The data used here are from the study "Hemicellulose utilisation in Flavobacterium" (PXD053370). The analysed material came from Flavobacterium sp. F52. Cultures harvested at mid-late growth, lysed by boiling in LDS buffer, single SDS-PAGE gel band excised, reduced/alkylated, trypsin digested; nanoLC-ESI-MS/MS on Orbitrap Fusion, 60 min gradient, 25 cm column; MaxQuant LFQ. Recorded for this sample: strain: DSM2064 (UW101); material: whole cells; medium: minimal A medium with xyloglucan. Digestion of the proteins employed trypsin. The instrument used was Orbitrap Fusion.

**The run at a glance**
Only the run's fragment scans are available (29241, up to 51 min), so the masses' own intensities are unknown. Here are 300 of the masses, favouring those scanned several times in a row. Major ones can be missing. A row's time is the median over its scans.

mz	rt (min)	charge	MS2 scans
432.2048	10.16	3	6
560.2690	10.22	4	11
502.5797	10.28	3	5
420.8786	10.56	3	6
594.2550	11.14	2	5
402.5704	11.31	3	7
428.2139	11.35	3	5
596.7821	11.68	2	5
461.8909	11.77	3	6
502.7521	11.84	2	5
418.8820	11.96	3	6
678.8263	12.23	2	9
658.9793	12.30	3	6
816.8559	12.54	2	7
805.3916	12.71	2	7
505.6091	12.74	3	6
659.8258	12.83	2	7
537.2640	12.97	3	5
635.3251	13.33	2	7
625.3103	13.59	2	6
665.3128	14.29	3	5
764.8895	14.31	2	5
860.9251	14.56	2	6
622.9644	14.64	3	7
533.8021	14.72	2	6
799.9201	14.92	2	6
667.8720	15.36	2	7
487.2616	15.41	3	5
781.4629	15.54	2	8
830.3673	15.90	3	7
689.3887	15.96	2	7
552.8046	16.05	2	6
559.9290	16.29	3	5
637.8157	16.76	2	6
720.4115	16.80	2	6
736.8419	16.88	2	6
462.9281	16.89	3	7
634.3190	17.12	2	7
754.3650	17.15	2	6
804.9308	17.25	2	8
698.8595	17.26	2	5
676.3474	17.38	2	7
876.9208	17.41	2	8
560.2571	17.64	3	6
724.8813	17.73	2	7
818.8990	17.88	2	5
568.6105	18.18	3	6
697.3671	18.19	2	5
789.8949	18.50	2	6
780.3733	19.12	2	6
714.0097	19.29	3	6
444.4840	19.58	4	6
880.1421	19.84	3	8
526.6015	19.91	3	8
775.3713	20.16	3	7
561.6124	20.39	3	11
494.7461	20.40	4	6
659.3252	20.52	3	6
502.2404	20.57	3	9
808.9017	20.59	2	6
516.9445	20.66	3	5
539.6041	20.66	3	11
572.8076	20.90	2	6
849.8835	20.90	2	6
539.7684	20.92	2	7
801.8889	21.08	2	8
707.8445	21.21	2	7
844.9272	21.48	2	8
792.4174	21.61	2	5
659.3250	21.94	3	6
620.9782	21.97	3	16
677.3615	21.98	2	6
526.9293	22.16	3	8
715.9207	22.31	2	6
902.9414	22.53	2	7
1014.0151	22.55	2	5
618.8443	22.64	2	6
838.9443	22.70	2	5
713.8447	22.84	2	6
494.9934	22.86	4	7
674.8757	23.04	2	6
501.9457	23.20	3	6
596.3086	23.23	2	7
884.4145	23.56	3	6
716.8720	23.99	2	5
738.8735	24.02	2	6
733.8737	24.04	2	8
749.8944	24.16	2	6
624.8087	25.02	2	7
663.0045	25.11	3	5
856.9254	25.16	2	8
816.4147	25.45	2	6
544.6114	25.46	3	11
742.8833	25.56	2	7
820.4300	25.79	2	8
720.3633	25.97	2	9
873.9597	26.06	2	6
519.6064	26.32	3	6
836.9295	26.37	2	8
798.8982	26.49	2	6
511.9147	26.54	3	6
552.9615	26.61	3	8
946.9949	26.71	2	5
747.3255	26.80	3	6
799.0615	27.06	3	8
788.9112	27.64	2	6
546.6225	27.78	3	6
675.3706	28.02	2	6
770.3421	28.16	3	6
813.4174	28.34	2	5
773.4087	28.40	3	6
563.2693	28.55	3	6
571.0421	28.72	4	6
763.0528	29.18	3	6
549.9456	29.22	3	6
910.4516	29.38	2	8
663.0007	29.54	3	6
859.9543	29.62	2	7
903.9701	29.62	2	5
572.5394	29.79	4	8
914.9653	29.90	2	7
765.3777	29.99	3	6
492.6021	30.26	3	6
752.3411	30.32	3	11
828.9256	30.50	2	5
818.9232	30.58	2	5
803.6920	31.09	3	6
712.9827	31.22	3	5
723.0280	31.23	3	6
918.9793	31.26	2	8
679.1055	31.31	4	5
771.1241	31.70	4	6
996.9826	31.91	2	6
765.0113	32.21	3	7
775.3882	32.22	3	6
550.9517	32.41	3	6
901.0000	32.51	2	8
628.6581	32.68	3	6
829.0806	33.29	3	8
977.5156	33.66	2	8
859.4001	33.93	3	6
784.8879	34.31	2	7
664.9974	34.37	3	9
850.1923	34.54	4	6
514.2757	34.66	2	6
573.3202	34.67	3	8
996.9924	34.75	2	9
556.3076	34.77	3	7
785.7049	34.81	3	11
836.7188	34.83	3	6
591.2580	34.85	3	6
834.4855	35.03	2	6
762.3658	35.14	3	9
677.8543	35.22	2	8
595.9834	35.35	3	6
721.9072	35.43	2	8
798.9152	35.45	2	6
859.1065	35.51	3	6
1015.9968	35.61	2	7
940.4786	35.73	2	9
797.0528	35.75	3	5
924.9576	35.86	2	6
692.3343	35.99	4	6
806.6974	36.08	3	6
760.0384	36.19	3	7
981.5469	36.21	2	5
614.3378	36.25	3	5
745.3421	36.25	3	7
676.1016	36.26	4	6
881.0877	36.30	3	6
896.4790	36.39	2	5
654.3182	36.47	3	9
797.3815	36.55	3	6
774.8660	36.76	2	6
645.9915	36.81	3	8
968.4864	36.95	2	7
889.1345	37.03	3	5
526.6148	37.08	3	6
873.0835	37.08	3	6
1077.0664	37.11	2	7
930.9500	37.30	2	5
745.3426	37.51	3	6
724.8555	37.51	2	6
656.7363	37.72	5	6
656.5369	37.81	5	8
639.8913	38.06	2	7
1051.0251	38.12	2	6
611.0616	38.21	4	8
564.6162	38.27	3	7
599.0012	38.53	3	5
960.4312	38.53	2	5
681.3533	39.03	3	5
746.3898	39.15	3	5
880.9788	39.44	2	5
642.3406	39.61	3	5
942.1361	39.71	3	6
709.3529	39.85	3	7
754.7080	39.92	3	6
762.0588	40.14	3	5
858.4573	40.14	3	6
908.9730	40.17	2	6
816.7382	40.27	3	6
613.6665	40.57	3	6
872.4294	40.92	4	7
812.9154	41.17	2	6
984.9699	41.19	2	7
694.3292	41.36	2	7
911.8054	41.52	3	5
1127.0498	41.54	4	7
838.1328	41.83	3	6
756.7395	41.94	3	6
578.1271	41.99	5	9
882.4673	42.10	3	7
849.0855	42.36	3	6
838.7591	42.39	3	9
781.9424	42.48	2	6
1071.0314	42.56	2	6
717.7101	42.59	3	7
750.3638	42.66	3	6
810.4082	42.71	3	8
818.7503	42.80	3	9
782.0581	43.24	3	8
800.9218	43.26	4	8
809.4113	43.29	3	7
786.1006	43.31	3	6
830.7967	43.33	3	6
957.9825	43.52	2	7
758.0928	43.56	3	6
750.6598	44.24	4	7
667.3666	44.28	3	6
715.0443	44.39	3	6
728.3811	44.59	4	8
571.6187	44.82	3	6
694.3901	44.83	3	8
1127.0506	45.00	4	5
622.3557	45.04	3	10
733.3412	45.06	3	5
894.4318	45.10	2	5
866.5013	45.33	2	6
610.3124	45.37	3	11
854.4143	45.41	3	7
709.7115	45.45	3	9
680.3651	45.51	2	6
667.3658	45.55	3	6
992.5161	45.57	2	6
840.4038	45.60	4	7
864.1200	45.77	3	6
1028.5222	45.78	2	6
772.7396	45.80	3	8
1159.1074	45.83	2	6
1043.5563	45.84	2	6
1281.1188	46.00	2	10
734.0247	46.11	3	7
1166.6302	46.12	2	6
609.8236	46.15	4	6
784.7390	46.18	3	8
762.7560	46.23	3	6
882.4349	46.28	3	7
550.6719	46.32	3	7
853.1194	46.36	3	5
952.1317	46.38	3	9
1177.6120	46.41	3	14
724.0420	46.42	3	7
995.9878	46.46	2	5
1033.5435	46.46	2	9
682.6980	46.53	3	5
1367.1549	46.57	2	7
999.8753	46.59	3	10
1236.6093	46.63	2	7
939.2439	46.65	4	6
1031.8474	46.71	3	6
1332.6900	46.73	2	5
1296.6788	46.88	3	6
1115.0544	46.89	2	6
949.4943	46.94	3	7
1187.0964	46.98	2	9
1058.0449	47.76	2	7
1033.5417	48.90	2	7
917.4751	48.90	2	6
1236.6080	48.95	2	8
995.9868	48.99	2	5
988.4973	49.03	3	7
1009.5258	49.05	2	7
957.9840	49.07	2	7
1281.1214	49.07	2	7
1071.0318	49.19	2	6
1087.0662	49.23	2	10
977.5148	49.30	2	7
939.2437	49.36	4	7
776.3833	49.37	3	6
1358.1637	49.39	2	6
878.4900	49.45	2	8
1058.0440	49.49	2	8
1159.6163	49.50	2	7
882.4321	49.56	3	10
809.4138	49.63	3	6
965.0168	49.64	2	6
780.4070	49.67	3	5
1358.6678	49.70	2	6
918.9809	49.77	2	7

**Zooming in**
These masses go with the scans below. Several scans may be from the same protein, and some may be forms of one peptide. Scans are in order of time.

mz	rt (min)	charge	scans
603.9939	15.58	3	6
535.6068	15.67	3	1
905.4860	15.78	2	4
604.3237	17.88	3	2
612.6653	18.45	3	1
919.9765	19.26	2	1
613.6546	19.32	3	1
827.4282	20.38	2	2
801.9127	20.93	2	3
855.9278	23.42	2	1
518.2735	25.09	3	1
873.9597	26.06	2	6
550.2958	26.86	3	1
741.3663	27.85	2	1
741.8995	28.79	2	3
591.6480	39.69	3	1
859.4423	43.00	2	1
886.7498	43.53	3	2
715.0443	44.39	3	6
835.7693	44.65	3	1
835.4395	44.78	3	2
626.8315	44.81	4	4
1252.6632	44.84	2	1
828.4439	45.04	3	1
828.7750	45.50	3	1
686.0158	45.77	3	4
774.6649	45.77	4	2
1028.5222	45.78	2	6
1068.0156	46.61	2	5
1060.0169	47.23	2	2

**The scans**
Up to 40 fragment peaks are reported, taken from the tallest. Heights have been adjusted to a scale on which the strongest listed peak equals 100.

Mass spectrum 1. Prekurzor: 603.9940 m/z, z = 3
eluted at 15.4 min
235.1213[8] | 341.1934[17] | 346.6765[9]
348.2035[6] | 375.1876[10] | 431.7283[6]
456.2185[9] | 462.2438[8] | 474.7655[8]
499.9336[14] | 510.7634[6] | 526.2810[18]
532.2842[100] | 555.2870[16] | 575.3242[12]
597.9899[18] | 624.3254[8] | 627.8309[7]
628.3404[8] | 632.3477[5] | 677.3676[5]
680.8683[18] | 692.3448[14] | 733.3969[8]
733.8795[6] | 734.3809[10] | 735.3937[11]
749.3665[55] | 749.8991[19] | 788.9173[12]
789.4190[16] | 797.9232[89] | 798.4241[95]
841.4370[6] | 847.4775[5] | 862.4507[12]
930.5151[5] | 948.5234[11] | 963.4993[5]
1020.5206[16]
Peak assignments: 341.19 is y3+, 456.22 is y4+, 555.29 is y5+, 692.34 is y6+, 346.68 is y6++, 749.37 is y7+, 375.19 is y7++, 862.45 is y8+, 431.73 is y8++, 963.50 is y9+, 1020.52 is y10+, 510.76 is y10++, 624.33 is y12++, 680.87 is y13++, 499.93 is y14+++, 797.92 is y15++, 532.28 is y15+++, 677.37 is b6+, 847.48 is b8+, 948.52 is b9+, 474.77 is b9++, 735.39 is b14++, 788.92 is y15-H2O++, 930.52 is b9-H2O+, 597.99 is parent-H2O+++, 348.20 is int PHL, 462.24 is int PHLN, 575.32 is int PHLNI, 632.35 is int PHLNIG, 789.42 is y15-H2O++ 13C, 798.42 is y15++ 13C
Candidate sequences:
1. SKPHLNIGTIGHVDHGK | 99%

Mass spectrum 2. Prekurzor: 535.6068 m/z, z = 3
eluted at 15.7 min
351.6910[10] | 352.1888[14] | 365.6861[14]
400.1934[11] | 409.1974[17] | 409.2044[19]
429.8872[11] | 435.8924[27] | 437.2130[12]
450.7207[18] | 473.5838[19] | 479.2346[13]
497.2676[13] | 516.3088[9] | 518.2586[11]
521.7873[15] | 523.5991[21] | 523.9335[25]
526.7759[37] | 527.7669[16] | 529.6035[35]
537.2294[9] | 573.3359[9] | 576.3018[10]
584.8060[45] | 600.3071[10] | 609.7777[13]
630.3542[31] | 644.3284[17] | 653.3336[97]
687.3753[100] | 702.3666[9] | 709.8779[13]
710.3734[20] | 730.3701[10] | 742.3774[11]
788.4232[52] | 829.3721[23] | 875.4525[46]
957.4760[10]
Peak assignments: 516.31 is y4+, 573.34 is y5+, 630.35 is y6+, 687.38 is y7+, 788.42 is y8+, 875.45 is y9+, 584.81 is y12++, 653.33 is y13++, 435.89 is y13+++, 709.88 is y14++, 473.58 is y14+++, 497.27 is y15+++, 437.21 is b4+, 730.37 is b7+, 365.69 is b7++, 409.20 is b8++, 609.78 is b13++, 644.33 is y13-H2O++, 400.19 is b8-H2O++, 450.72 is b9-H2O++, 479.23 is b10-H2O++, 702.37 is a7+, 529.60 is parent-H2O+++, 710.37 is y14++ 13C
Candidate sequences:
1. DAIHVGHSTGGGEVIR | 99%

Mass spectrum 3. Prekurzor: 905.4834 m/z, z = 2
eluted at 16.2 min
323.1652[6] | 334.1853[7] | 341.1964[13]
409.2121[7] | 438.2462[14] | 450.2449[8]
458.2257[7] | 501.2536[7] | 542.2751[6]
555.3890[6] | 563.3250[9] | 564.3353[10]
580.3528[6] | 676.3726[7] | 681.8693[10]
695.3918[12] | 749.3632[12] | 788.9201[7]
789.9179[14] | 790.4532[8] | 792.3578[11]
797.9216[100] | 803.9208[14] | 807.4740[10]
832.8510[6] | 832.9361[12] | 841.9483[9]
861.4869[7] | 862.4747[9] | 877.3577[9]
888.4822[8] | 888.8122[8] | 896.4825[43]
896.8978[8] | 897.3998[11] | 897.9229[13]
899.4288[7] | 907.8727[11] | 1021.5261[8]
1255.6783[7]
Same neutral mass as scan 1, in a different charge state. The peaks in common include that scan's y3+, y7+ and y15++.
Peak assignments: 341.20 is y3+, 749.36 is y7+, 797.92 is y15++, 450.24 is b4+, 563.33 is b5+, 790.45 is b7+, 1255.68 is b12+, 803.92 is b15++, 788.92 is y15-H2O++, 896.48 is parent-H2O++
Candidate sequences:
1. SKPHLNIGTIGHVDHGK | 99%

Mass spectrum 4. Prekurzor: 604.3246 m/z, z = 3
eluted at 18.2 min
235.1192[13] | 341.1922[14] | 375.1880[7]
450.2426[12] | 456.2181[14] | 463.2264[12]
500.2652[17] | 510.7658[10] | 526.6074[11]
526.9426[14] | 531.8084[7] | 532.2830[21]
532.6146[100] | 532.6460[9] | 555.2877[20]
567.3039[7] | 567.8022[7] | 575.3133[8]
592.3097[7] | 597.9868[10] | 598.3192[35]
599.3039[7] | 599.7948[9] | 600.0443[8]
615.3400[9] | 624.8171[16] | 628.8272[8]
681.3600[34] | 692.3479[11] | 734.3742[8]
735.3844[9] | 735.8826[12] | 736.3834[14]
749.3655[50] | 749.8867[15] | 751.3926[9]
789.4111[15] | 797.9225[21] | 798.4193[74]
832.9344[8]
Against scan 1, the neutral mass is about 0.99 Da heavier. The peaks in common include that scan's y3+, y4+, y5+, y6+, y7+, y7++ and y10++. Shifted by that mass, divided by the ion's charge: scan 1's b14++ to 735.88, y12++ to 624.82, y13++ to 681.36, y14+++ to 500.27, y15++ to 798.42.
Peak assignments: 341.19 is y3+, 456.22 is y4+, 555.29 is y5+, 692.35 is y6+, 749.37 is y7+, 375.19 is y7++, 510.77 is y10++, 567.30 is y11++, 624.82 is y12++, 681.36 is y13++, 749.89 is y14++, 500.27 is y14+++, 798.42 is y15++, 532.61 is y15+++, 575.31 is y16+++, 450.24 is b4+, 531.81 is b10++, 735.88 is b14++, 832.93 is b16++, 789.41 is y15-H2O++, 598.32 is parent-H2O+++, 235.12 is int PH, 463.23 is int PHLN[Deamidated], 567.80 is y11++ 13C, 736.38 is b14++ 13C
Candidate sequences:
1. SKPHLN[Deamidated]IGTIGHVDHGK | 98%

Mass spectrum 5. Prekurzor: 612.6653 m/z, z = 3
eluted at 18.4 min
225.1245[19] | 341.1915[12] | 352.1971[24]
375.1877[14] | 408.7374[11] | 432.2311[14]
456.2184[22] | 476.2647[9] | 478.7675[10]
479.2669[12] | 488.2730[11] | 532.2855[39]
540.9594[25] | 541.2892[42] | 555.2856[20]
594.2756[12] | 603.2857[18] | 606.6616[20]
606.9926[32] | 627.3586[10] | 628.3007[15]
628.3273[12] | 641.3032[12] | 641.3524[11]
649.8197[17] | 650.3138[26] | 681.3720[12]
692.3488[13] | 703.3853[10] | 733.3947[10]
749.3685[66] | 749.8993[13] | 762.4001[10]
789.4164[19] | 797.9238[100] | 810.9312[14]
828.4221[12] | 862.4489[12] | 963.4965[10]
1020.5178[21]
Relative to scan 1, the neutral mass is about 26.01 Da heavier. The peaks in common include scan 1's y6+, y7+, y7++, y8+, y9+, y10+, y15++ and y15+++. Shifted by that mass: scan 1's b6+ to 703.39.
Peak assignments: 341.19 is y3+, 456.22 is y4+, 555.29 is y5+, 692.35 is y6+, 749.37 is y7+, 375.19 is y7++, 862.45 is y8+, 963.50 is y9+, 1020.52 is y10+, 797.92 is y15++, 532.29 is y15+++, 476.26 is b4+, 703.39 is b6+, 352.20 is b6++, 408.74 is b7++, 641.35 is b12++, 789.42 is y15-NH3++, 225.12 is b2-NH3+, 478.77 is b9-H2O++, 606.66 is parent-H2O+++, 606.99 is parent-NH3+++, 479.27 is b9-H2O++ 13C
Candidate sequences:
1. [Delta:H(2)C(2)]-SKPHLNIGTIGHVDHGK | 60%
2. anything else | 40%

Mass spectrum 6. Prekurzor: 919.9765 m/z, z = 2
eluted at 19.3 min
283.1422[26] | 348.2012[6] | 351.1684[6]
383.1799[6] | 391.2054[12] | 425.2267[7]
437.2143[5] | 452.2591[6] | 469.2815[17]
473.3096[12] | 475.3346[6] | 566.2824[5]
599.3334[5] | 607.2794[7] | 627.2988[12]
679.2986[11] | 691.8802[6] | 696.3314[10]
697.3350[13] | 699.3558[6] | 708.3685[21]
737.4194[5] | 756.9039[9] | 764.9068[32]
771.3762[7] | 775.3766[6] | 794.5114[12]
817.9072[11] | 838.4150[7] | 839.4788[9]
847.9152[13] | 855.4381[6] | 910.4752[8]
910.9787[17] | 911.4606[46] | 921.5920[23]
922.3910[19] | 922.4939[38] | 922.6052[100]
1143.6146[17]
Peak assignments: 473.31 is y4+, 737.42 is y6+, 1143.61 is y10+, 708.37 is y13++, 764.91 is y14++, 696.33 is b6+, 699.36 is y13-H2O++, 607.28 is b5-H2O+, 679.30 is b6-NH3+, 775.38 is b7-H2O+, 838.42 is b15-NH3++, 283.14 is a2+, 910.98 is parent-H2O++, 911.46 is parent-NH3++
Candidate sequences:
1. FYLNSAPAHTTYPTKK | 90%

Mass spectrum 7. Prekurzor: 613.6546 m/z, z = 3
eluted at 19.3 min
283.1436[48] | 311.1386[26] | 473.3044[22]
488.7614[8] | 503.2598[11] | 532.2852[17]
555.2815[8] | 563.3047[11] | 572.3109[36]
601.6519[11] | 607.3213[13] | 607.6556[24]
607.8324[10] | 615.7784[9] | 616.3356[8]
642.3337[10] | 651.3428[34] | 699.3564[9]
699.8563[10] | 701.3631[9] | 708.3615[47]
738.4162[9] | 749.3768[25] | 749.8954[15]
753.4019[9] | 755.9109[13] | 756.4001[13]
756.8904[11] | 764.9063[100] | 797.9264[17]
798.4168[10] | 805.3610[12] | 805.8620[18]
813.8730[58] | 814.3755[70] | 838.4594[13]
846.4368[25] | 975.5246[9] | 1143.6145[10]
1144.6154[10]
Same neutral mass as scan 6, at another charge and at about the same time. Shared peaks include scan 6's y4+, y10+, y13++ and y14++.
Peak assignments: 473.30 is y4+, 838.46 is y7+, 975.52 is y8+, 1143.61 is y10+, 572.31 is y10++, 607.83 is y11++, 651.34 is y12++, 708.36 is y13++, 764.91 is y14++, 846.44 is y15++, 311.14 is b2+, 563.30 is y10-H2O++, 642.33 is y12-H2O++, 699.36 is y13-H2O++, 699.86 is y13-NH3++, 755.91 is y14-H2O++, 756.40 is y14-NH3++, 283.14 is a2+, 607.66 is parent-H2O+++, 1144.62 is y10+ 13C
Candidate sequences:
1. FYLNSAPAHTTYPTKK | 90%

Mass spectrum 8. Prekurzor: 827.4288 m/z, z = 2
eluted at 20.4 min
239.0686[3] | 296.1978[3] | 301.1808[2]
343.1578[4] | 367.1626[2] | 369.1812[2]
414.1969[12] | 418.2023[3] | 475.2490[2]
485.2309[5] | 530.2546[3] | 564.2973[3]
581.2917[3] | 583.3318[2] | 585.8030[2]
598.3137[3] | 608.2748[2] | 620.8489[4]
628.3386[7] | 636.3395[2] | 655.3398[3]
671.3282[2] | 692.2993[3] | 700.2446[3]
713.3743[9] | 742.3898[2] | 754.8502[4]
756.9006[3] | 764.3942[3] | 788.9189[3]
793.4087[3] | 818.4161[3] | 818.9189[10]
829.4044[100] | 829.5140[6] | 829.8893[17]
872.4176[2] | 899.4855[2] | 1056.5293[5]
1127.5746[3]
Peak assignments: 418.20 is y3+, 628.34 is y5+, 742.39 is y6+, 1056.53 is y9+, 1127.57 is y10+, 564.30 is y10++, 713.37 is y13++, 343.16 is b3+, 414.20 is b4+, 598.31 is b6+, 655.34 is b7+, 581.29 is b6-NH3+, 818.42 is parent-H2O++, 818.92 is parent-NH3++
Candidate sequences:
1. IDNALAGKENPIENR | 99%

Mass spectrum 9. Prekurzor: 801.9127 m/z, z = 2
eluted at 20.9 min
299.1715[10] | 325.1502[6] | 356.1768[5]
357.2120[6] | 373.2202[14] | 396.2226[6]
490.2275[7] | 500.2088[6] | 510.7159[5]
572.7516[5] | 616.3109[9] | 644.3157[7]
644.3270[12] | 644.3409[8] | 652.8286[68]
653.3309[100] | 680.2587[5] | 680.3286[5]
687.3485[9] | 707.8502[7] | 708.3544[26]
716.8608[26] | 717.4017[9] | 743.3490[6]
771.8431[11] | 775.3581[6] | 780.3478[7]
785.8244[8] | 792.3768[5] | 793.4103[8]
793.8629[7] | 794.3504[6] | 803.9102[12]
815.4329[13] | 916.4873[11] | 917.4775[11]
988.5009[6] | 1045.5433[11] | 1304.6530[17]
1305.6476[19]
Peak assignments: 373.22 is y3+, 815.43 is y7+, 916.49 is y8+, 1304.65 is y12+, 652.83 is y12++, 716.86 is y13++, 299.17 is b3+, 396.22 is b4+, 616.31 is b6+, 687.35 is b7+, 644.32 is y12-NH3++, 707.85 is y13-H2O++, 708.35 is y13-NH3++, 793.41 is parent-NH3++, 490.23 is int PYGAT, 653.33 is y12++ 13C, 1305.65 is y12+ 13C
Candidate sequences:
1. VAQPYGATTNNLPTR | 99%

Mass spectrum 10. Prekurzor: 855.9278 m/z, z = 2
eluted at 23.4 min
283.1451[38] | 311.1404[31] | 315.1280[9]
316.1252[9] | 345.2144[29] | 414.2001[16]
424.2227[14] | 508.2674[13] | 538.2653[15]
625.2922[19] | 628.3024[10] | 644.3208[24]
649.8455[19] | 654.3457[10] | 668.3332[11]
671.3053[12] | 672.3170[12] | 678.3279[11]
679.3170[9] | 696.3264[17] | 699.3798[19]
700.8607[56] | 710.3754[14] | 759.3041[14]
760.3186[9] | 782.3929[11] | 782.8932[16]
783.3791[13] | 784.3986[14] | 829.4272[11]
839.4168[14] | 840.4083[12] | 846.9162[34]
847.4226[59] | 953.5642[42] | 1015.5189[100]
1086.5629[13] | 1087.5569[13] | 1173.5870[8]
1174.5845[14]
Relative to scan 6, the neutral mass is about 128.10 Da lighter. Shared peaks include scan 6's b6+. Shifted by that mass, divided by the ion's charge: scan 6's y4+ to 345.21 (y3+ here), y10+ to 1015.52 (y9+ here), y13++ to 644.32 (y12++ here), y14++ to 700.86 (y13++ here).
Peak assignments: 345.21 is y3+, 508.27 is y4+, 710.38 is y6+, 847.42 is y7+, 1015.52 is y9+, 1086.56 is y10+, 1173.59 is y11+, 644.32 is y12++, 700.86 is y13++, 782.39 is y14++, 311.14 is b2+, 424.22 is b3+, 538.27 is b4+, 625.29 is b5+, 696.33 is b6+, 829.43 is y7-H2O+, 678.33 is b6-H2O+, 679.32 is b6-NH3+, 283.15 is a2+, 846.92 is parent-H2O++, 782.89 is y14++ 13C, 1087.56 is y10+ 13C
Candidate sequences:
1. FYLNSAPAHTTYPTK | 99%

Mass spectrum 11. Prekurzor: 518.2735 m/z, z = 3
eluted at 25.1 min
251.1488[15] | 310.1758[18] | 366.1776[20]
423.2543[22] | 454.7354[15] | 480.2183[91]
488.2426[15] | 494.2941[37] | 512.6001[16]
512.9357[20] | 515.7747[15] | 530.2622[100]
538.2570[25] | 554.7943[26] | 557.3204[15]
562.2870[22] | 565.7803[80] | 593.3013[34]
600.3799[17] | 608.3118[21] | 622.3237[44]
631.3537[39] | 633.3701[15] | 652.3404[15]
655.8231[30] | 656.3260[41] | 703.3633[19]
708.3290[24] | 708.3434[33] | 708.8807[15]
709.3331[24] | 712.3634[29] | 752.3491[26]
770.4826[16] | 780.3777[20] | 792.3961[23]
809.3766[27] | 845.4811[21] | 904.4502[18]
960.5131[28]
Peak assignments: 310.18 is y2+, 423.25 is y3+, 494.29 is y4+, 631.35 is y5+, 845.48 is y7+, 960.51 is y8+, 251.15 is b2+, 366.18 is b3+, 480.22 is b4+, 593.30 is b5+, 708.33 is b6+, 809.38 is b7+, 530.26 is b9++, 565.78 is b10++, 622.32 is b11++, 904.45 is b8-H2O+, 512.60 is parent-NH3+++, 512.94 is parent-NH3+++ 13C
Candidate sequences:
1. HIDNIDTLHAIYK | 99%

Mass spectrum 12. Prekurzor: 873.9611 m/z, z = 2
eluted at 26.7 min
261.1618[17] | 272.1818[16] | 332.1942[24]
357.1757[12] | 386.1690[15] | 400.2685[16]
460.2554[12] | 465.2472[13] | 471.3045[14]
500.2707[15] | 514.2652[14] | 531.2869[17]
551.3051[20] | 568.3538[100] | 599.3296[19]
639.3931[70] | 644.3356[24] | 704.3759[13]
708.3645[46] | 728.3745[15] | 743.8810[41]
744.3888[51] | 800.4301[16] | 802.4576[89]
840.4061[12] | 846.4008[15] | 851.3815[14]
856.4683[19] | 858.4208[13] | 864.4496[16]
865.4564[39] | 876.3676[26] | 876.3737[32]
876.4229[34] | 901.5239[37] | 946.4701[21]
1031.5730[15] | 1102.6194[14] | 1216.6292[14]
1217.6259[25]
Peak assignments: 400.27 is y3+, 471.30 is y4+, 568.35 is y5+, 639.39 is y6+, 802.46 is y7+, 901.52 is y8+, 551.31 is y10++, 1216.63 is y11+, 644.34 is y12++, 708.36 is y13++, 743.88 is y14++, 800.43 is y15++, 261.16 is b2+, 332.19 is b3+, 460.26 is b4+, 531.29 is b5+, 846.40 is b8+, 514.27 is b5-NH3+, 865.46 is parent-NH3++, 386.17 is int AQAD, 744.39 is y14++ 13C
Candidate sequences:
1. FLAQADAEVYAPAKPR | 99%

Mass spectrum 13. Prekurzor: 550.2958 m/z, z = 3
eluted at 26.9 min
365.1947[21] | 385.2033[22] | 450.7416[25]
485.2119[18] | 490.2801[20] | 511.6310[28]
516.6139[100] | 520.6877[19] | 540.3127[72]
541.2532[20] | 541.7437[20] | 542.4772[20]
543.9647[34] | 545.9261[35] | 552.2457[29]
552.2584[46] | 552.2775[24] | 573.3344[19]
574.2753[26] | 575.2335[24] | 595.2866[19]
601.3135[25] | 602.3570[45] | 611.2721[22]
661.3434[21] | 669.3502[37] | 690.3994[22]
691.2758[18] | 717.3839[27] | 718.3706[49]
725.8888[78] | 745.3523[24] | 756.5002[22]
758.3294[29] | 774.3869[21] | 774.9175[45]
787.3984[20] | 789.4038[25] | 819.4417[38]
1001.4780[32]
Peak assignments: 690.40 is y6+, 819.44 is y7+, 669.35 is y11++, 725.89 is y12++, 516.61 is y13+++, 595.29 is b10++
Candidate sequences:
1. TPIENKFETEIVTK | 90%

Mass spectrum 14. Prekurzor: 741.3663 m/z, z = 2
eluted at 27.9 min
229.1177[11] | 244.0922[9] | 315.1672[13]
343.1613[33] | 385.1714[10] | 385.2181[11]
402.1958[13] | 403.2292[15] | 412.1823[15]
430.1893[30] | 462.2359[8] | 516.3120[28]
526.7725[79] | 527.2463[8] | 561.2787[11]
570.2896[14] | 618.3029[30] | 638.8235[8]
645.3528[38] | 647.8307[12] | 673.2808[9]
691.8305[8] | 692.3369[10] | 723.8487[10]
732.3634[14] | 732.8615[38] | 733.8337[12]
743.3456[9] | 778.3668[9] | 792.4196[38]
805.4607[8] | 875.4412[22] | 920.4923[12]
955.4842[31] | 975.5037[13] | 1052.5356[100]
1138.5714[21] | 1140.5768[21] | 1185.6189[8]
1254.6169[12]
Peak assignments: 403.23 is y3+, 516.31 is y4+, 645.35 is y5+, 792.42 is y6+, 955.48 is y7+, 1052.54 is y8+, 526.77 is y8++, 570.29 is y9++, 691.83 is y11++, 229.12 is b2+, 343.16 is b3+, 430.19 is b4+, 527.25 is b5+, 385.22 is y3-H2O+, 561.28 is y9-H2O++, 618.30 is y10-H2O++, 412.18 is b4-H2O+, 673.28 is b6-NH3+, 315.17 is a3+, 402.20 is a4+, 732.36 is parent-H2O++, 244.09 is int EN, 692.34 is y11++ 13C
Candidate sequences:
1. VENSPYFELQQK | 99%

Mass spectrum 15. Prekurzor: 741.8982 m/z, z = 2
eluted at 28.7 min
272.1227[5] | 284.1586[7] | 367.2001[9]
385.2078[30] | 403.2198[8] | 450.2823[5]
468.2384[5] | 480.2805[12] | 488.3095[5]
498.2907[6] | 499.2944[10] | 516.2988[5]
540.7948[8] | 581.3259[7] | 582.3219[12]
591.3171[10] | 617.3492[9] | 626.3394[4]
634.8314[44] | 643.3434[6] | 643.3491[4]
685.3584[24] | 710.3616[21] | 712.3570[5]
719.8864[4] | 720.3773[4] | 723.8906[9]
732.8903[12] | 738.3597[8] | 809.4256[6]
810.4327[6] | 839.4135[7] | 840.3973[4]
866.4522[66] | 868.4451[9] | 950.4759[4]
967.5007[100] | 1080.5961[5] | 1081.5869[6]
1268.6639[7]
Peak assignments: 450.28 is y3+, 581.33 is y4+, 710.36 is y5+, 809.43 is y6+, 866.45 is y7+, 967.50 is y8+, 1080.60 is y9+, 540.79 is y9++, 591.32 is y10++, 1268.66 is y11+, 634.83 is y11++, 685.36 is y12++, 403.22 is b4+, 516.30 is b5+, 617.35 is b6+, 950.48 is y8-NH3+, 582.32 is y10-H2O++, 284.16 is b3-H2O+, 385.21 is b4-H2O+, 498.29 is b5-H2O+, 488.31 is a5+, 732.89 is parent-H2O++, 810.43 is y6+ 13C
Candidate sequences:
1. LTSTITGVEMFRK | 99%

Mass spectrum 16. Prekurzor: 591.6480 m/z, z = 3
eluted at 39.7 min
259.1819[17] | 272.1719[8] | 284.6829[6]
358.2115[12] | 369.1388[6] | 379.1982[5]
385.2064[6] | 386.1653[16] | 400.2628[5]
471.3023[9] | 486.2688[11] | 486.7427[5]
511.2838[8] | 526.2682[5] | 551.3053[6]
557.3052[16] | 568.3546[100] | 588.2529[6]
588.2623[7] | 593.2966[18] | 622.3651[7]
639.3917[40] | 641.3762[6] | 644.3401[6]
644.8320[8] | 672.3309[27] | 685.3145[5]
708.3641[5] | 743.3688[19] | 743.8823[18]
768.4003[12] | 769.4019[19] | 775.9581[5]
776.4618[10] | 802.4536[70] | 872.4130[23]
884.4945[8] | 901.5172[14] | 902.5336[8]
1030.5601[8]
Compared with scan 12, this peptide measures about 26.01 Da heavier. Recurring here: that scan's y5+, y6+, y7+, y8+, y10++, y12++, y13++ and y14++. Shifted by that mass: that scan's b3+ to 358.21, b4+ to 486.27, b5+ to 557.31, b8+ to 872.41.
Peak assignments: 272.17 is y2+, 400.26 is y3+, 471.30 is y4+, 568.35 is y5+, 284.68 is y5++, 639.39 is y6+, 802.45 is y7+, 901.52 is y8+, 1030.56 is y9+, 551.31 is y10++, 644.34 is y12++, 708.36 is y13++, 743.88 is y14++, 358.21 is b3+, 486.27 is b4+, 557.31 is b5+, 672.33 is b6+, 743.37 is b7+, 872.41 is b8+, 622.37 is y6-NH3+, 884.49 is y8-NH3+, 259.18 is a2+, 386.17 is int AQAD
Candidate sequences:
1. [Delta:H(2)C(2)]-FLAQADAEVYAPAKPR | 90%

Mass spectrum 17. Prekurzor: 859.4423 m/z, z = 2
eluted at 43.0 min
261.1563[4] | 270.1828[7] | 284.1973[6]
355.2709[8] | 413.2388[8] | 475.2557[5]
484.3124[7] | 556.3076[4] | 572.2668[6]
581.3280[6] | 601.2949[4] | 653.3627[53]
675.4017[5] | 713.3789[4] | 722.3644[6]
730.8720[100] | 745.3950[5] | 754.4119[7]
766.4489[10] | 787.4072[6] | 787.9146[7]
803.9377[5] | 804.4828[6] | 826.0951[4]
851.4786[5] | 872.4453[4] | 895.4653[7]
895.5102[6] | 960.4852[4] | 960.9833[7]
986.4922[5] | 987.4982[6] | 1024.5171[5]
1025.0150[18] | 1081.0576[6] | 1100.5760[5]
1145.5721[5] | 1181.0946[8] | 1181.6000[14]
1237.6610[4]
Peak assignments: 581.33 is y5+, 872.45 is y7+, 986.49 is y8+, 730.87 is y12++, 787.41 is y13++, 722.36 is y12-NH3++, 601.29 is b6-H2O+, 475.26 is int IPTY, 787.91 is y13++ 13C, 987.50 is y8+ 13C
Candidate sequences:
1. GSIPTYINQYLSSFK | 90%

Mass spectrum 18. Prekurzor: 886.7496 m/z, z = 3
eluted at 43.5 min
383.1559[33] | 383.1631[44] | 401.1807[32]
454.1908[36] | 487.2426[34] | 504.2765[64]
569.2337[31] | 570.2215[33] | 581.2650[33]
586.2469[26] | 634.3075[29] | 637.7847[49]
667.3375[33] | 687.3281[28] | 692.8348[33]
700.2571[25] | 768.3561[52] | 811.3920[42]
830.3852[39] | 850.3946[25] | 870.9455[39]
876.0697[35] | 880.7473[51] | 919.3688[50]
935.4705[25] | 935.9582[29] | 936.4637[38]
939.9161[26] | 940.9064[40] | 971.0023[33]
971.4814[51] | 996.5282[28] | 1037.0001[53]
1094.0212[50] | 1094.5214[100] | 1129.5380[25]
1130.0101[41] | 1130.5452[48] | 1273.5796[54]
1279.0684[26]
Peak assignments: none made
Candidate sequences: unassigned

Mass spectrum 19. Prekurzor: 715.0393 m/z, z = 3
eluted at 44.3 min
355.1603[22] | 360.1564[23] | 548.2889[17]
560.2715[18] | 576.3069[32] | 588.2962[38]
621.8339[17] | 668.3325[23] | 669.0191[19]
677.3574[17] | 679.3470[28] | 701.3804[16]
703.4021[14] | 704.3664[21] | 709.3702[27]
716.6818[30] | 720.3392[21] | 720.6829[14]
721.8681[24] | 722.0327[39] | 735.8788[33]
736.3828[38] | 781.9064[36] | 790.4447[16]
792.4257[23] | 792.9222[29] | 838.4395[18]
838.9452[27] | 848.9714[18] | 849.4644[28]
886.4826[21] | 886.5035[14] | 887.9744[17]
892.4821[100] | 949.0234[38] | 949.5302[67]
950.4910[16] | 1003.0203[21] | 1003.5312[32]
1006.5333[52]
Peak assignments: 588.30 is y5+, 701.38 is y6+, 621.83 is y10++, 679.35 is y11++, 735.88 is y12++, 792.43 is y13++, 848.97 is y14++, 892.48 is y15++, 949.02 is y16++, 1006.53 is y17++, 360.16 is b3+, 560.27 is b5+, 576.31 is b10++, 721.87 is b12++, 709.37 is parent-NH3+++, 355.16 is int PEQ, 736.38 is y12++ 13C, 792.92 is y13++ 13C, 949.53 is y16++ 13C
Candidate sequences:
1. MDISLILDHIYQLPEQSK | 99%

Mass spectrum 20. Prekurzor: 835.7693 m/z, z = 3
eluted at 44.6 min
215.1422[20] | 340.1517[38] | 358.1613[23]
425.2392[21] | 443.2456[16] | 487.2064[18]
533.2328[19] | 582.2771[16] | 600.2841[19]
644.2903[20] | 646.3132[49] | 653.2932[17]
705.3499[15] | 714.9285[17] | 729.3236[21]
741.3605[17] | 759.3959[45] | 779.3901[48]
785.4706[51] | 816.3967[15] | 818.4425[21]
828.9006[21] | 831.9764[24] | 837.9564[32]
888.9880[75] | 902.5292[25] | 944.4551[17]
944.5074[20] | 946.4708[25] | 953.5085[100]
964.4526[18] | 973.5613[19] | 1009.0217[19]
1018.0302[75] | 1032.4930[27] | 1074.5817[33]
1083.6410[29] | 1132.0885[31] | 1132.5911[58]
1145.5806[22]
Peak assignments: 902.53 is y8+, 973.56 is y9+, 888.99 is y16++, 953.51 is y17++, 1018.03 is y18++, 1074.58 is y19++, 1132.09 is y20++, 358.16 is b3+, 600.28 is b5+, 729.32 is b6+, 944.51 is y17-H2O++, 1009.02 is y18-H2O++, 340.15 is b3-H2O+, 582.28 is b5-H2O+, 1032.49 is b19-NH3++, 215.14 is a2+, 1132.59 is y20++ 13C
Candidate sequences:
1. EIDLEEN[Deamidated]SFDIILAGAVLHHLR | 35%
2. anything else | 65%

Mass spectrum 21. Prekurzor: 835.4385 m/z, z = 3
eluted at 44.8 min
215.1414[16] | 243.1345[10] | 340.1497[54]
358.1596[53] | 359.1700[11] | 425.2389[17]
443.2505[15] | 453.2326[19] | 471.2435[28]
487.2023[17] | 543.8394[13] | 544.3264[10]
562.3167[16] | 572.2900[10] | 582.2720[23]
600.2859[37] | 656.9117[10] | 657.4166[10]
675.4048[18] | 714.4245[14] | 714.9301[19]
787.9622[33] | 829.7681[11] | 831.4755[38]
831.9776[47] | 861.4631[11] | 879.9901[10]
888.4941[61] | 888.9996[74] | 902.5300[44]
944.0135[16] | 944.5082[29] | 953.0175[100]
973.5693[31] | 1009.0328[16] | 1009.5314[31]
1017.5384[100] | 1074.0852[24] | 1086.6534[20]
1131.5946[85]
Peak assignments: 562.32 is y4+, 675.40 is y5+, 902.53 is y8+, 973.57 is y9+, 1086.65 is y10+, 656.91 is y12++, 714.42 is y13++, 787.96 is y14++, 831.48 is y15++, 888.49 is y16++, 953.02 is y17++, 1017.54 is y18++, 1074.09 is y19++, 1131.59 is y20++, 243.13 is b2+, 358.16 is b3+, 471.24 is b4+, 600.29 is b5+, 443.25 is y8-NH3++, 879.99 is y16-NH3++, 944.01 is y17-H2O++, 944.51 is y17-NH3++, 1009.03 is y18-NH3++, 340.15 is b3-H2O+, 453.23 is b4-H2O+, 582.27 is b5-H2O+, 215.14 is a2+, 572.29 is a5+, 829.77 is parent-NH3+++, 487.20 is int DLEE, 657.42 is y12++ 13C, 714.93 is y13++ 13C, 831.98 is y15++ 13C, 889.00 is y16++ 13C, 1009.53 is y18-NH3++ 13C
Candidate sequences:
1. EIDLEENSFDIILAGAVLHHLR | 99%

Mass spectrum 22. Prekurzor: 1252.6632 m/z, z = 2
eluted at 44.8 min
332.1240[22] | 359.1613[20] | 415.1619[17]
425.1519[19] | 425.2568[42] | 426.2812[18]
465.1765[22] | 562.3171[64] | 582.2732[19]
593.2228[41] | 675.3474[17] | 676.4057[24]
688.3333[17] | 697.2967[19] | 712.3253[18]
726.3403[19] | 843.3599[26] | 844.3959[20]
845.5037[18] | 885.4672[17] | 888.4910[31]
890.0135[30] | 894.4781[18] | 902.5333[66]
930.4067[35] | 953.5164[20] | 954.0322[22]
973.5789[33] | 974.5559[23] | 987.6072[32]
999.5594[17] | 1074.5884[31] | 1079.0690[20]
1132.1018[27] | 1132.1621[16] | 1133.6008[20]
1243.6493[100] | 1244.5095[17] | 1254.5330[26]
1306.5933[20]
Same neutral mass as scan 21, in a different charge state and at about the same time. Shared peaks include that scan's y4+, y8+, y9+ and y16++.
Peak assignments: 425.26 is y3+, 562.32 is y4+, 845.50 is y7+, 902.53 is y8+, 973.58 is y9+, 888.49 is y16++, 843.36 is b7+, 930.41 is b8+, 582.27 is b5-H2O+, 1243.65 is parent-H2O++
Candidate sequences:
1. EIDLEENSFDIILAGAVLHHLR | 90%

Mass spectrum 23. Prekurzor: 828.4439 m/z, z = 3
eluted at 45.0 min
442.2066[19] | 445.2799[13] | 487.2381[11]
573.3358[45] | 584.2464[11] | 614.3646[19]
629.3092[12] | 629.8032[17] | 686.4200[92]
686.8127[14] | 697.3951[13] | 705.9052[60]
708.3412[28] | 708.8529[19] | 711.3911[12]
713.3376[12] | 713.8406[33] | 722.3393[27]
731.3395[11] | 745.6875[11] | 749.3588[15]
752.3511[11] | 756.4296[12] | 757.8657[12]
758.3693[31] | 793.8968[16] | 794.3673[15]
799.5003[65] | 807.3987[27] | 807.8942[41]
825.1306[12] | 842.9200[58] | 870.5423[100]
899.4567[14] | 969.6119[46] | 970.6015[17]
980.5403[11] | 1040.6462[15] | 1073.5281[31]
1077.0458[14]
Peak assignments: 445.28 is y4+, 573.34 is y5+, 686.42 is y6+, 799.50 is y7+, 870.54 is y8+, 969.61 is y9+, 1040.65 is y10+, 705.91 is y13++, 756.43 is y14++, 1073.53 is b10+, 629.31 is b12++, 722.34 is b13++, 757.87 is b14++, 807.40 is b15++, 842.92 is b16++, 899.46 is b17++, 1077.05 is b20++, 697.40 is y13-NH3++, 713.34 is b13-H2O++, 713.84 is b13-NH3++, 749.36 is b14-NH3++, 442.21 is int PSWA, 807.89 is b15++ 13C
Candidate sequences:
1. LKPFEADNGTPSWAVALLQNIAK | 99%

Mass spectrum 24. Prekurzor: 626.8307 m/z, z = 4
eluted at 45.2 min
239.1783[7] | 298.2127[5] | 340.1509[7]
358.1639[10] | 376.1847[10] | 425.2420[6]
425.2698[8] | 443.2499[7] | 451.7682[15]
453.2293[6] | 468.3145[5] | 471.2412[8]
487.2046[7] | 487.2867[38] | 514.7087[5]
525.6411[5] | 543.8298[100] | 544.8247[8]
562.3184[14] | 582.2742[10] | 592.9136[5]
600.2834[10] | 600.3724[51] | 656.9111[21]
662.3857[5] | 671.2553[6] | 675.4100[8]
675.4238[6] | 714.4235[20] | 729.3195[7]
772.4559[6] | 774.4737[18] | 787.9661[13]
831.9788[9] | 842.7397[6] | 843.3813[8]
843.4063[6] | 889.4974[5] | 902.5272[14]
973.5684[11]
Same neutral mass as scan 21, in a different charge state and at about the same time. Shared peaks include scan 21's b5+, y4+, y5+, y8+, y9+, y12++, y13++ and y14++.
Peak assignments: 425.27 is y3+, 562.32 is y4+, 675.41 is y5+, 774.47 is y6+, 902.53 is y8+, 451.77 is y8++, 973.57 is y9+, 487.29 is y9++, 543.83 is y10++, 600.37 is y11++, 656.91 is y12++, 714.42 is y13++, 787.97 is y14++, 525.64 is y14+++, 358.16 is b3+, 471.24 is b4+, 600.28 is b5+, 729.32 is b6+, 843.38 is b7+, 443.25 is y8-NH3++, 340.15 is b3-H2O+, 453.23 is b4-H2O+, 582.27 is b5-H2O+, 298.21 is int ILA, 376.18 is int FDI, 487.20 is int DLEE
Candidate sequences:
1. EIDLEENSFDIILAGAVLHHLR | 99%

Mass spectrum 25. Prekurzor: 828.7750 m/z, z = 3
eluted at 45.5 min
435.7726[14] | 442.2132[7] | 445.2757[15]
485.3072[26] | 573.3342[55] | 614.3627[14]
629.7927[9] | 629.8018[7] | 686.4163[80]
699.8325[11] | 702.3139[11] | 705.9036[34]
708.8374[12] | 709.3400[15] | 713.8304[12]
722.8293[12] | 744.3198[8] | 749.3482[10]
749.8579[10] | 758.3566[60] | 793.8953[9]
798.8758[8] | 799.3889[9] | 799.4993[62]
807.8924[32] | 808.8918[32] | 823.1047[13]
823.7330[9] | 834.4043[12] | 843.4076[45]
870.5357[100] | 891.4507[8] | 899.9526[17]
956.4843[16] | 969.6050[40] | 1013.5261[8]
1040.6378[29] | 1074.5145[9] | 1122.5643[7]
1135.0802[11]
Relative to scan 23, this peptide measures about 0.99 Da heavier. Shared peaks include that scan's y4+, y5+, y6+, y7+, y8+, y9+, y10+ and y13++. Moved by the same mass, divided by the ion's charge: that scan's b10+ to 1074.51, b12++ to 629.80, b13++ to 722.83, b14++ to 758.36, b15++ to 807.89.
Peak assignments: 445.28 is y4+, 573.33 is y5+, 686.42 is y6+, 799.50 is y7+, 870.54 is y8+, 435.77 is y8++, 969.61 is y9+, 485.31 is y9++, 1040.64 is y10+, 705.90 is y13++, 1074.51 is b10+, 629.80 is b12++, 722.83 is b13++, 758.36 is b14++, 807.89 is b15++, 843.41 is b16++, 899.95 is b17++, 956.48 is b18++, 713.83 is b13-H2O++, 749.35 is b14-H2O++, 798.88 is b15-H2O++, 834.40 is b16-H2O++, 823.10 is parent-NH3+++
Candidate sequences:
1. LKPFEADN[Deamidated]GTPSWAVALLQNIAK | 55%
2. anything else | 45%

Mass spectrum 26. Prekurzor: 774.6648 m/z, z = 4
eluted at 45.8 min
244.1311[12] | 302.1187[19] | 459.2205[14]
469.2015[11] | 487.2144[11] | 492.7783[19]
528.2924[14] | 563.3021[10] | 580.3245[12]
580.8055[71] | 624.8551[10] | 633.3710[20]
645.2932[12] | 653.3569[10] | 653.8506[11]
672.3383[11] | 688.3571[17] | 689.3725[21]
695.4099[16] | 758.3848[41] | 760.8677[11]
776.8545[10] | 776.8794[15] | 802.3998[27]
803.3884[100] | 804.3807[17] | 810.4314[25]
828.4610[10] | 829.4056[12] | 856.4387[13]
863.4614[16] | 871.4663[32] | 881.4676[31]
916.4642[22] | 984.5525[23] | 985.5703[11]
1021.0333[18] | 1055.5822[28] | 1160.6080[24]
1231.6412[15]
Peak assignments: none made
Candidate sequences: no reliable match

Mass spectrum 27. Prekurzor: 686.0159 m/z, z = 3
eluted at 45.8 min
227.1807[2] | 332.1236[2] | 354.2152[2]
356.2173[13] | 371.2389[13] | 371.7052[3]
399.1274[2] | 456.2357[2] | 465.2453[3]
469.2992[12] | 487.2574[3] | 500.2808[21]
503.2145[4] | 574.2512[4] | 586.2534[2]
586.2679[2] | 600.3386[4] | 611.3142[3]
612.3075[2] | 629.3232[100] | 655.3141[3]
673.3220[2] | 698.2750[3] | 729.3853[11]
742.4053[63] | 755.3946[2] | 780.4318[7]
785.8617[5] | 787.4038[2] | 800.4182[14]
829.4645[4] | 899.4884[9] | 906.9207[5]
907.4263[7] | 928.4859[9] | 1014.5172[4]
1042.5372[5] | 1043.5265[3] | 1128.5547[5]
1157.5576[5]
Peak assignments: 371.24 is y3+, 500.28 is y4+, 629.32 is y5+, 742.41 is y6+, 371.71 is y6++, 928.49 is y7+, 1042.54 is y8+, 1157.56 is y9+, 356.22 is b3+, 469.30 is b4+, 600.34 is b5+, 729.39 is b6+, 800.42 is b7+, 899.49 is b8+, 1014.52 is b9+, 1128.55 is b10+, 354.22 is y3-NH3+, 611.31 is y5-H2O+, 456.24 is y7-NH3++, 785.86 is y13-NH3++, 906.92 is y15-NH3++, 332.12 is int MEA, 487.26 is int IELM, 503.21 is int ELME, 907.43 is y15-NH3++ 13C
Candidate sequences:
1. IIELMEAVDNWIEEPVR | 99%

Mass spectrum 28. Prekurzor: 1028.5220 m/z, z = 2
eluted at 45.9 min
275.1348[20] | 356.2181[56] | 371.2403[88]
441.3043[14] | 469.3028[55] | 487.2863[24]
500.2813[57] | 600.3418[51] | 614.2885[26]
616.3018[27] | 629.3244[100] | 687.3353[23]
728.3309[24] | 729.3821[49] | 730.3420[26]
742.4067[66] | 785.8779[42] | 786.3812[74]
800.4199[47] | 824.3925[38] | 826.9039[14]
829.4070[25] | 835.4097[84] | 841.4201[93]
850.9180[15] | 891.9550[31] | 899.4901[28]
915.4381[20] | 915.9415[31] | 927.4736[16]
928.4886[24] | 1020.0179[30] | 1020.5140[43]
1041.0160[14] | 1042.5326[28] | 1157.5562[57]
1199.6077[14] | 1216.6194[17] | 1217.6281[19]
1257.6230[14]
Same neutral mass as scan 27, at another charge and at about the same time. Shared peaks include scan 27's b8+, y3+, y4+, y5+, y6+, y7+, y8+ and y9+.
Peak assignments: 371.24 is y3+, 500.28 is y4+, 629.32 is y5+, 742.41 is y6+, 928.49 is y7+, 1042.53 is y8+, 1157.56 is y9+, 850.92 is y14++, 915.44 is y15++, 356.22 is b3+, 469.30 is b4+, 600.34 is b5+, 729.38 is b6+, 800.42 is b7+, 899.49 is b8+, 441.30 is a4+, 1020.02 is parent-NH3++, 915.94 is y15++ 13C, 1020.51 is parent-NH3++ 13C
Candidate sequences:
1. IIELMEAVDNWIEEPVR | 99%
Another precursor seems to contribute: GVAEAWNLPFNEEIVLANA (2+, m/z 1029.02): 275.13 is y3+, 487.29 is y5+, 614.29 is b6+, 728.33 is b7+, 841.42 is b8+, 1216.62 is y11+

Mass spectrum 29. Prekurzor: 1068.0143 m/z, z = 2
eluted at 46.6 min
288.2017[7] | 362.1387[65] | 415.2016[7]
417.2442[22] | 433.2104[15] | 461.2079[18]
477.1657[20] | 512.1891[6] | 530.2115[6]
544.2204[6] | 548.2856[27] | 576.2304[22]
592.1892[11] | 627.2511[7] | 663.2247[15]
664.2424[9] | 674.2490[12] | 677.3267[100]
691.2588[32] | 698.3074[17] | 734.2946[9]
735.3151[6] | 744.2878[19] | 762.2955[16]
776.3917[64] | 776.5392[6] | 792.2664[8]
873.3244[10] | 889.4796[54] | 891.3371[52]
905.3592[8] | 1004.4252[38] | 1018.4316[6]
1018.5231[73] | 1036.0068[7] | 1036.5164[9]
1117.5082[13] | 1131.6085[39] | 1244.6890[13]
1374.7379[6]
Peak assignments: 288.20 is y2+, 417.24 is y3+, 548.29 is y4+, 677.33 is y5+, 776.39 is y6+, 889.48 is y7+, 1018.52 is y8+, 1131.61 is y9+, 1244.69 is y10+, 362.14 is b3+, 461.21 is b4+, 576.23 is b5+, 691.26 is b6+, 762.30 is b7+, 891.34 is b8+, 1004.43 is b9+, 1117.51 is b10+, 744.29 is b7-H2O+, 873.32 is b8-H2O+, 433.21 is a4+, 477.17 is int DM[Oxidation]VD
Candidate sequences:
1. VDM[Oxidation]VDDAELLELVEMEIR | 99%

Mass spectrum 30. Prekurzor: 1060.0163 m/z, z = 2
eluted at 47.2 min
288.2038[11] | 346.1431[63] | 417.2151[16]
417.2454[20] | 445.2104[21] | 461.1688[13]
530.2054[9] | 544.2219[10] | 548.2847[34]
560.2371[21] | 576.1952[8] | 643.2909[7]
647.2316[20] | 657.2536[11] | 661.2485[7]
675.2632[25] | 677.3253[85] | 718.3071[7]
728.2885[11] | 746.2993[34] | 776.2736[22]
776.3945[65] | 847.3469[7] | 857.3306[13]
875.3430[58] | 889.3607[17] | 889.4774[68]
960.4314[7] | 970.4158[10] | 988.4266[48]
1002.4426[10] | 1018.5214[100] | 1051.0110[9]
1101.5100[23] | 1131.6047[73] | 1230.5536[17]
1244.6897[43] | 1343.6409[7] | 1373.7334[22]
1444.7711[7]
Relative to scan 29, this peptide measures about 16.00 Da lighter. The peaks in common include scan 29's y3+, y4+, y5+, y6+, y7+, y8+, y9+ and y10+. Shifted by that mass: scan 29's b3+ to 346.14, b4+ to 445.21, b5+ to 560.24, b6+ to 675.26, b7+ to 746.30.
Peak assignments: 288.20 is y2+, 417.25 is y3+, 548.28 is y4+, 677.33 is y5+, 776.39 is y6+, 889.48 is y7+, 1018.52 is y8+, 1131.60 is y9+, 1244.69 is y10+, 1373.73 is y11+, 1444.77 is y12+, 346.14 is b3+, 445.21 is b4+, 560.24 is b5+, 675.26 is b6+, 746.30 is b7+, 875.34 is b8+, 988.43 is b9+, 1101.51 is b10+, 1230.55 is b11+, 1343.64 is b12+, 657.25 is b6-H2O+, 728.29 is b7-H2O+, 857.33 is b8-H2O+, 970.42 is b9-H2O+, 417.22 is a4+, 718.31 is a7+, 847.35 is a8+, 960.43 is a9+, 1051.01 is parent-H2O++, 461.17 is int DMVD
Candidate sequences:
1. VDMVDDAELLELVEMEIR | 99%

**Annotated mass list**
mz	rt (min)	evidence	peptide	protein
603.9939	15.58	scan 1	SKPHLNIGTIGHVDHGK	tuf
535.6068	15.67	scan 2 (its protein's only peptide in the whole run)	DAIHVGHSTGGGEVIR	Alpha/beta hydrolase (A0A444VXF8) (rests on one peptide)
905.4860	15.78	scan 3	SKPHLNIGTIGHVDHGK	tuf
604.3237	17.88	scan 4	SKPHLN[Deamidated]IGTIGHVDHGK	tuf
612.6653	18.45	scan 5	[Delta:H(2)C(2)]-SKPHLNIGTIGHVDHGK (uncertain)	tuf, if the peptide is right
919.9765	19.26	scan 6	FYLNSAPAHTTYPTKK	kduI
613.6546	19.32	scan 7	FYLNSAPAHTTYPTKK	kduI
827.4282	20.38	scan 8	IDNALAGKENPIENR	rbfA
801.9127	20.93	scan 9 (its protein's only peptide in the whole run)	VAQPYGATTNNLPTR	TonB-dependent receptor, plug (A0A444W4C5) (rests on one peptide)
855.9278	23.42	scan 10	FYLNSAPAHTTYPTK	kduI
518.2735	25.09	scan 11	HIDNIDTLHAIYK	-
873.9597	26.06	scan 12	FLAQADAEVYAPAKPR	-
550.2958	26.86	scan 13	TPIENKFETEIVTK	-
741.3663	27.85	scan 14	VENSPYFELQQK	Uroporphyrinogen-III synthase (A0A1G5K631)
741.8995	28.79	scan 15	LTSTITGVEMFRK	tuf
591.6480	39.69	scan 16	[Delta:H(2)C(2)]-FLAQADAEVYAPAKPR	-
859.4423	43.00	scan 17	GSIPTYINQYLSSFK	-
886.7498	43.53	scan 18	unlabelled	-
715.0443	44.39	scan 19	MDISLILDHIYQLPEQSK	-
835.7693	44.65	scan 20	EIDLEEN[Deamidated]SFDIILAGAVLHHLR (only a guess)	-
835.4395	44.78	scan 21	EIDLEENSFDIILAGAVLHHLR	-
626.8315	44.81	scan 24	EIDLEENSFDIILAGAVLHHLR	-
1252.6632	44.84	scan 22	EIDLEENSFDIILAGAVLHHLR	-
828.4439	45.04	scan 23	LKPFEADNGTPSWAVALLQNIAK	-
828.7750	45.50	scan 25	LKPFEADN[Deamidated]GTPSWAVALLQNIAK (uncertain)	-
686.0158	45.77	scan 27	IIELMEAVDNWIEEPVR	tuf
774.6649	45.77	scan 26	unlabelled	-
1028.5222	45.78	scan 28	IIELMEAVDNWIEEPVR	tuf
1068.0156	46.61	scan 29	VDM[Oxidation]VDDAELLELVEMEIR	tuf
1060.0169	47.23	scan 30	VDMVDDAELLELVEMEIR	tuf

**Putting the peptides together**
- Scans 1, 3, 4, 15, 27, 28, 29 and 30: 4 peptides of Elongation factor Tu (tuf, A0A444W185, Flavobacterium anhuiense). These scans cover residues 9-25, 138-155, 189-205 and 253-265 of its 395 residues. Scan 5 may belong here too.
- Scans 6, 7 and 10: 2 peptides of 4-deoxy-L-threo-5-hexosulose-uronate ketol-isomerase (kduI, A0A444VSE4, Flavobacterium anhuiense). These scans cover residues 127-142 of its 279 residues.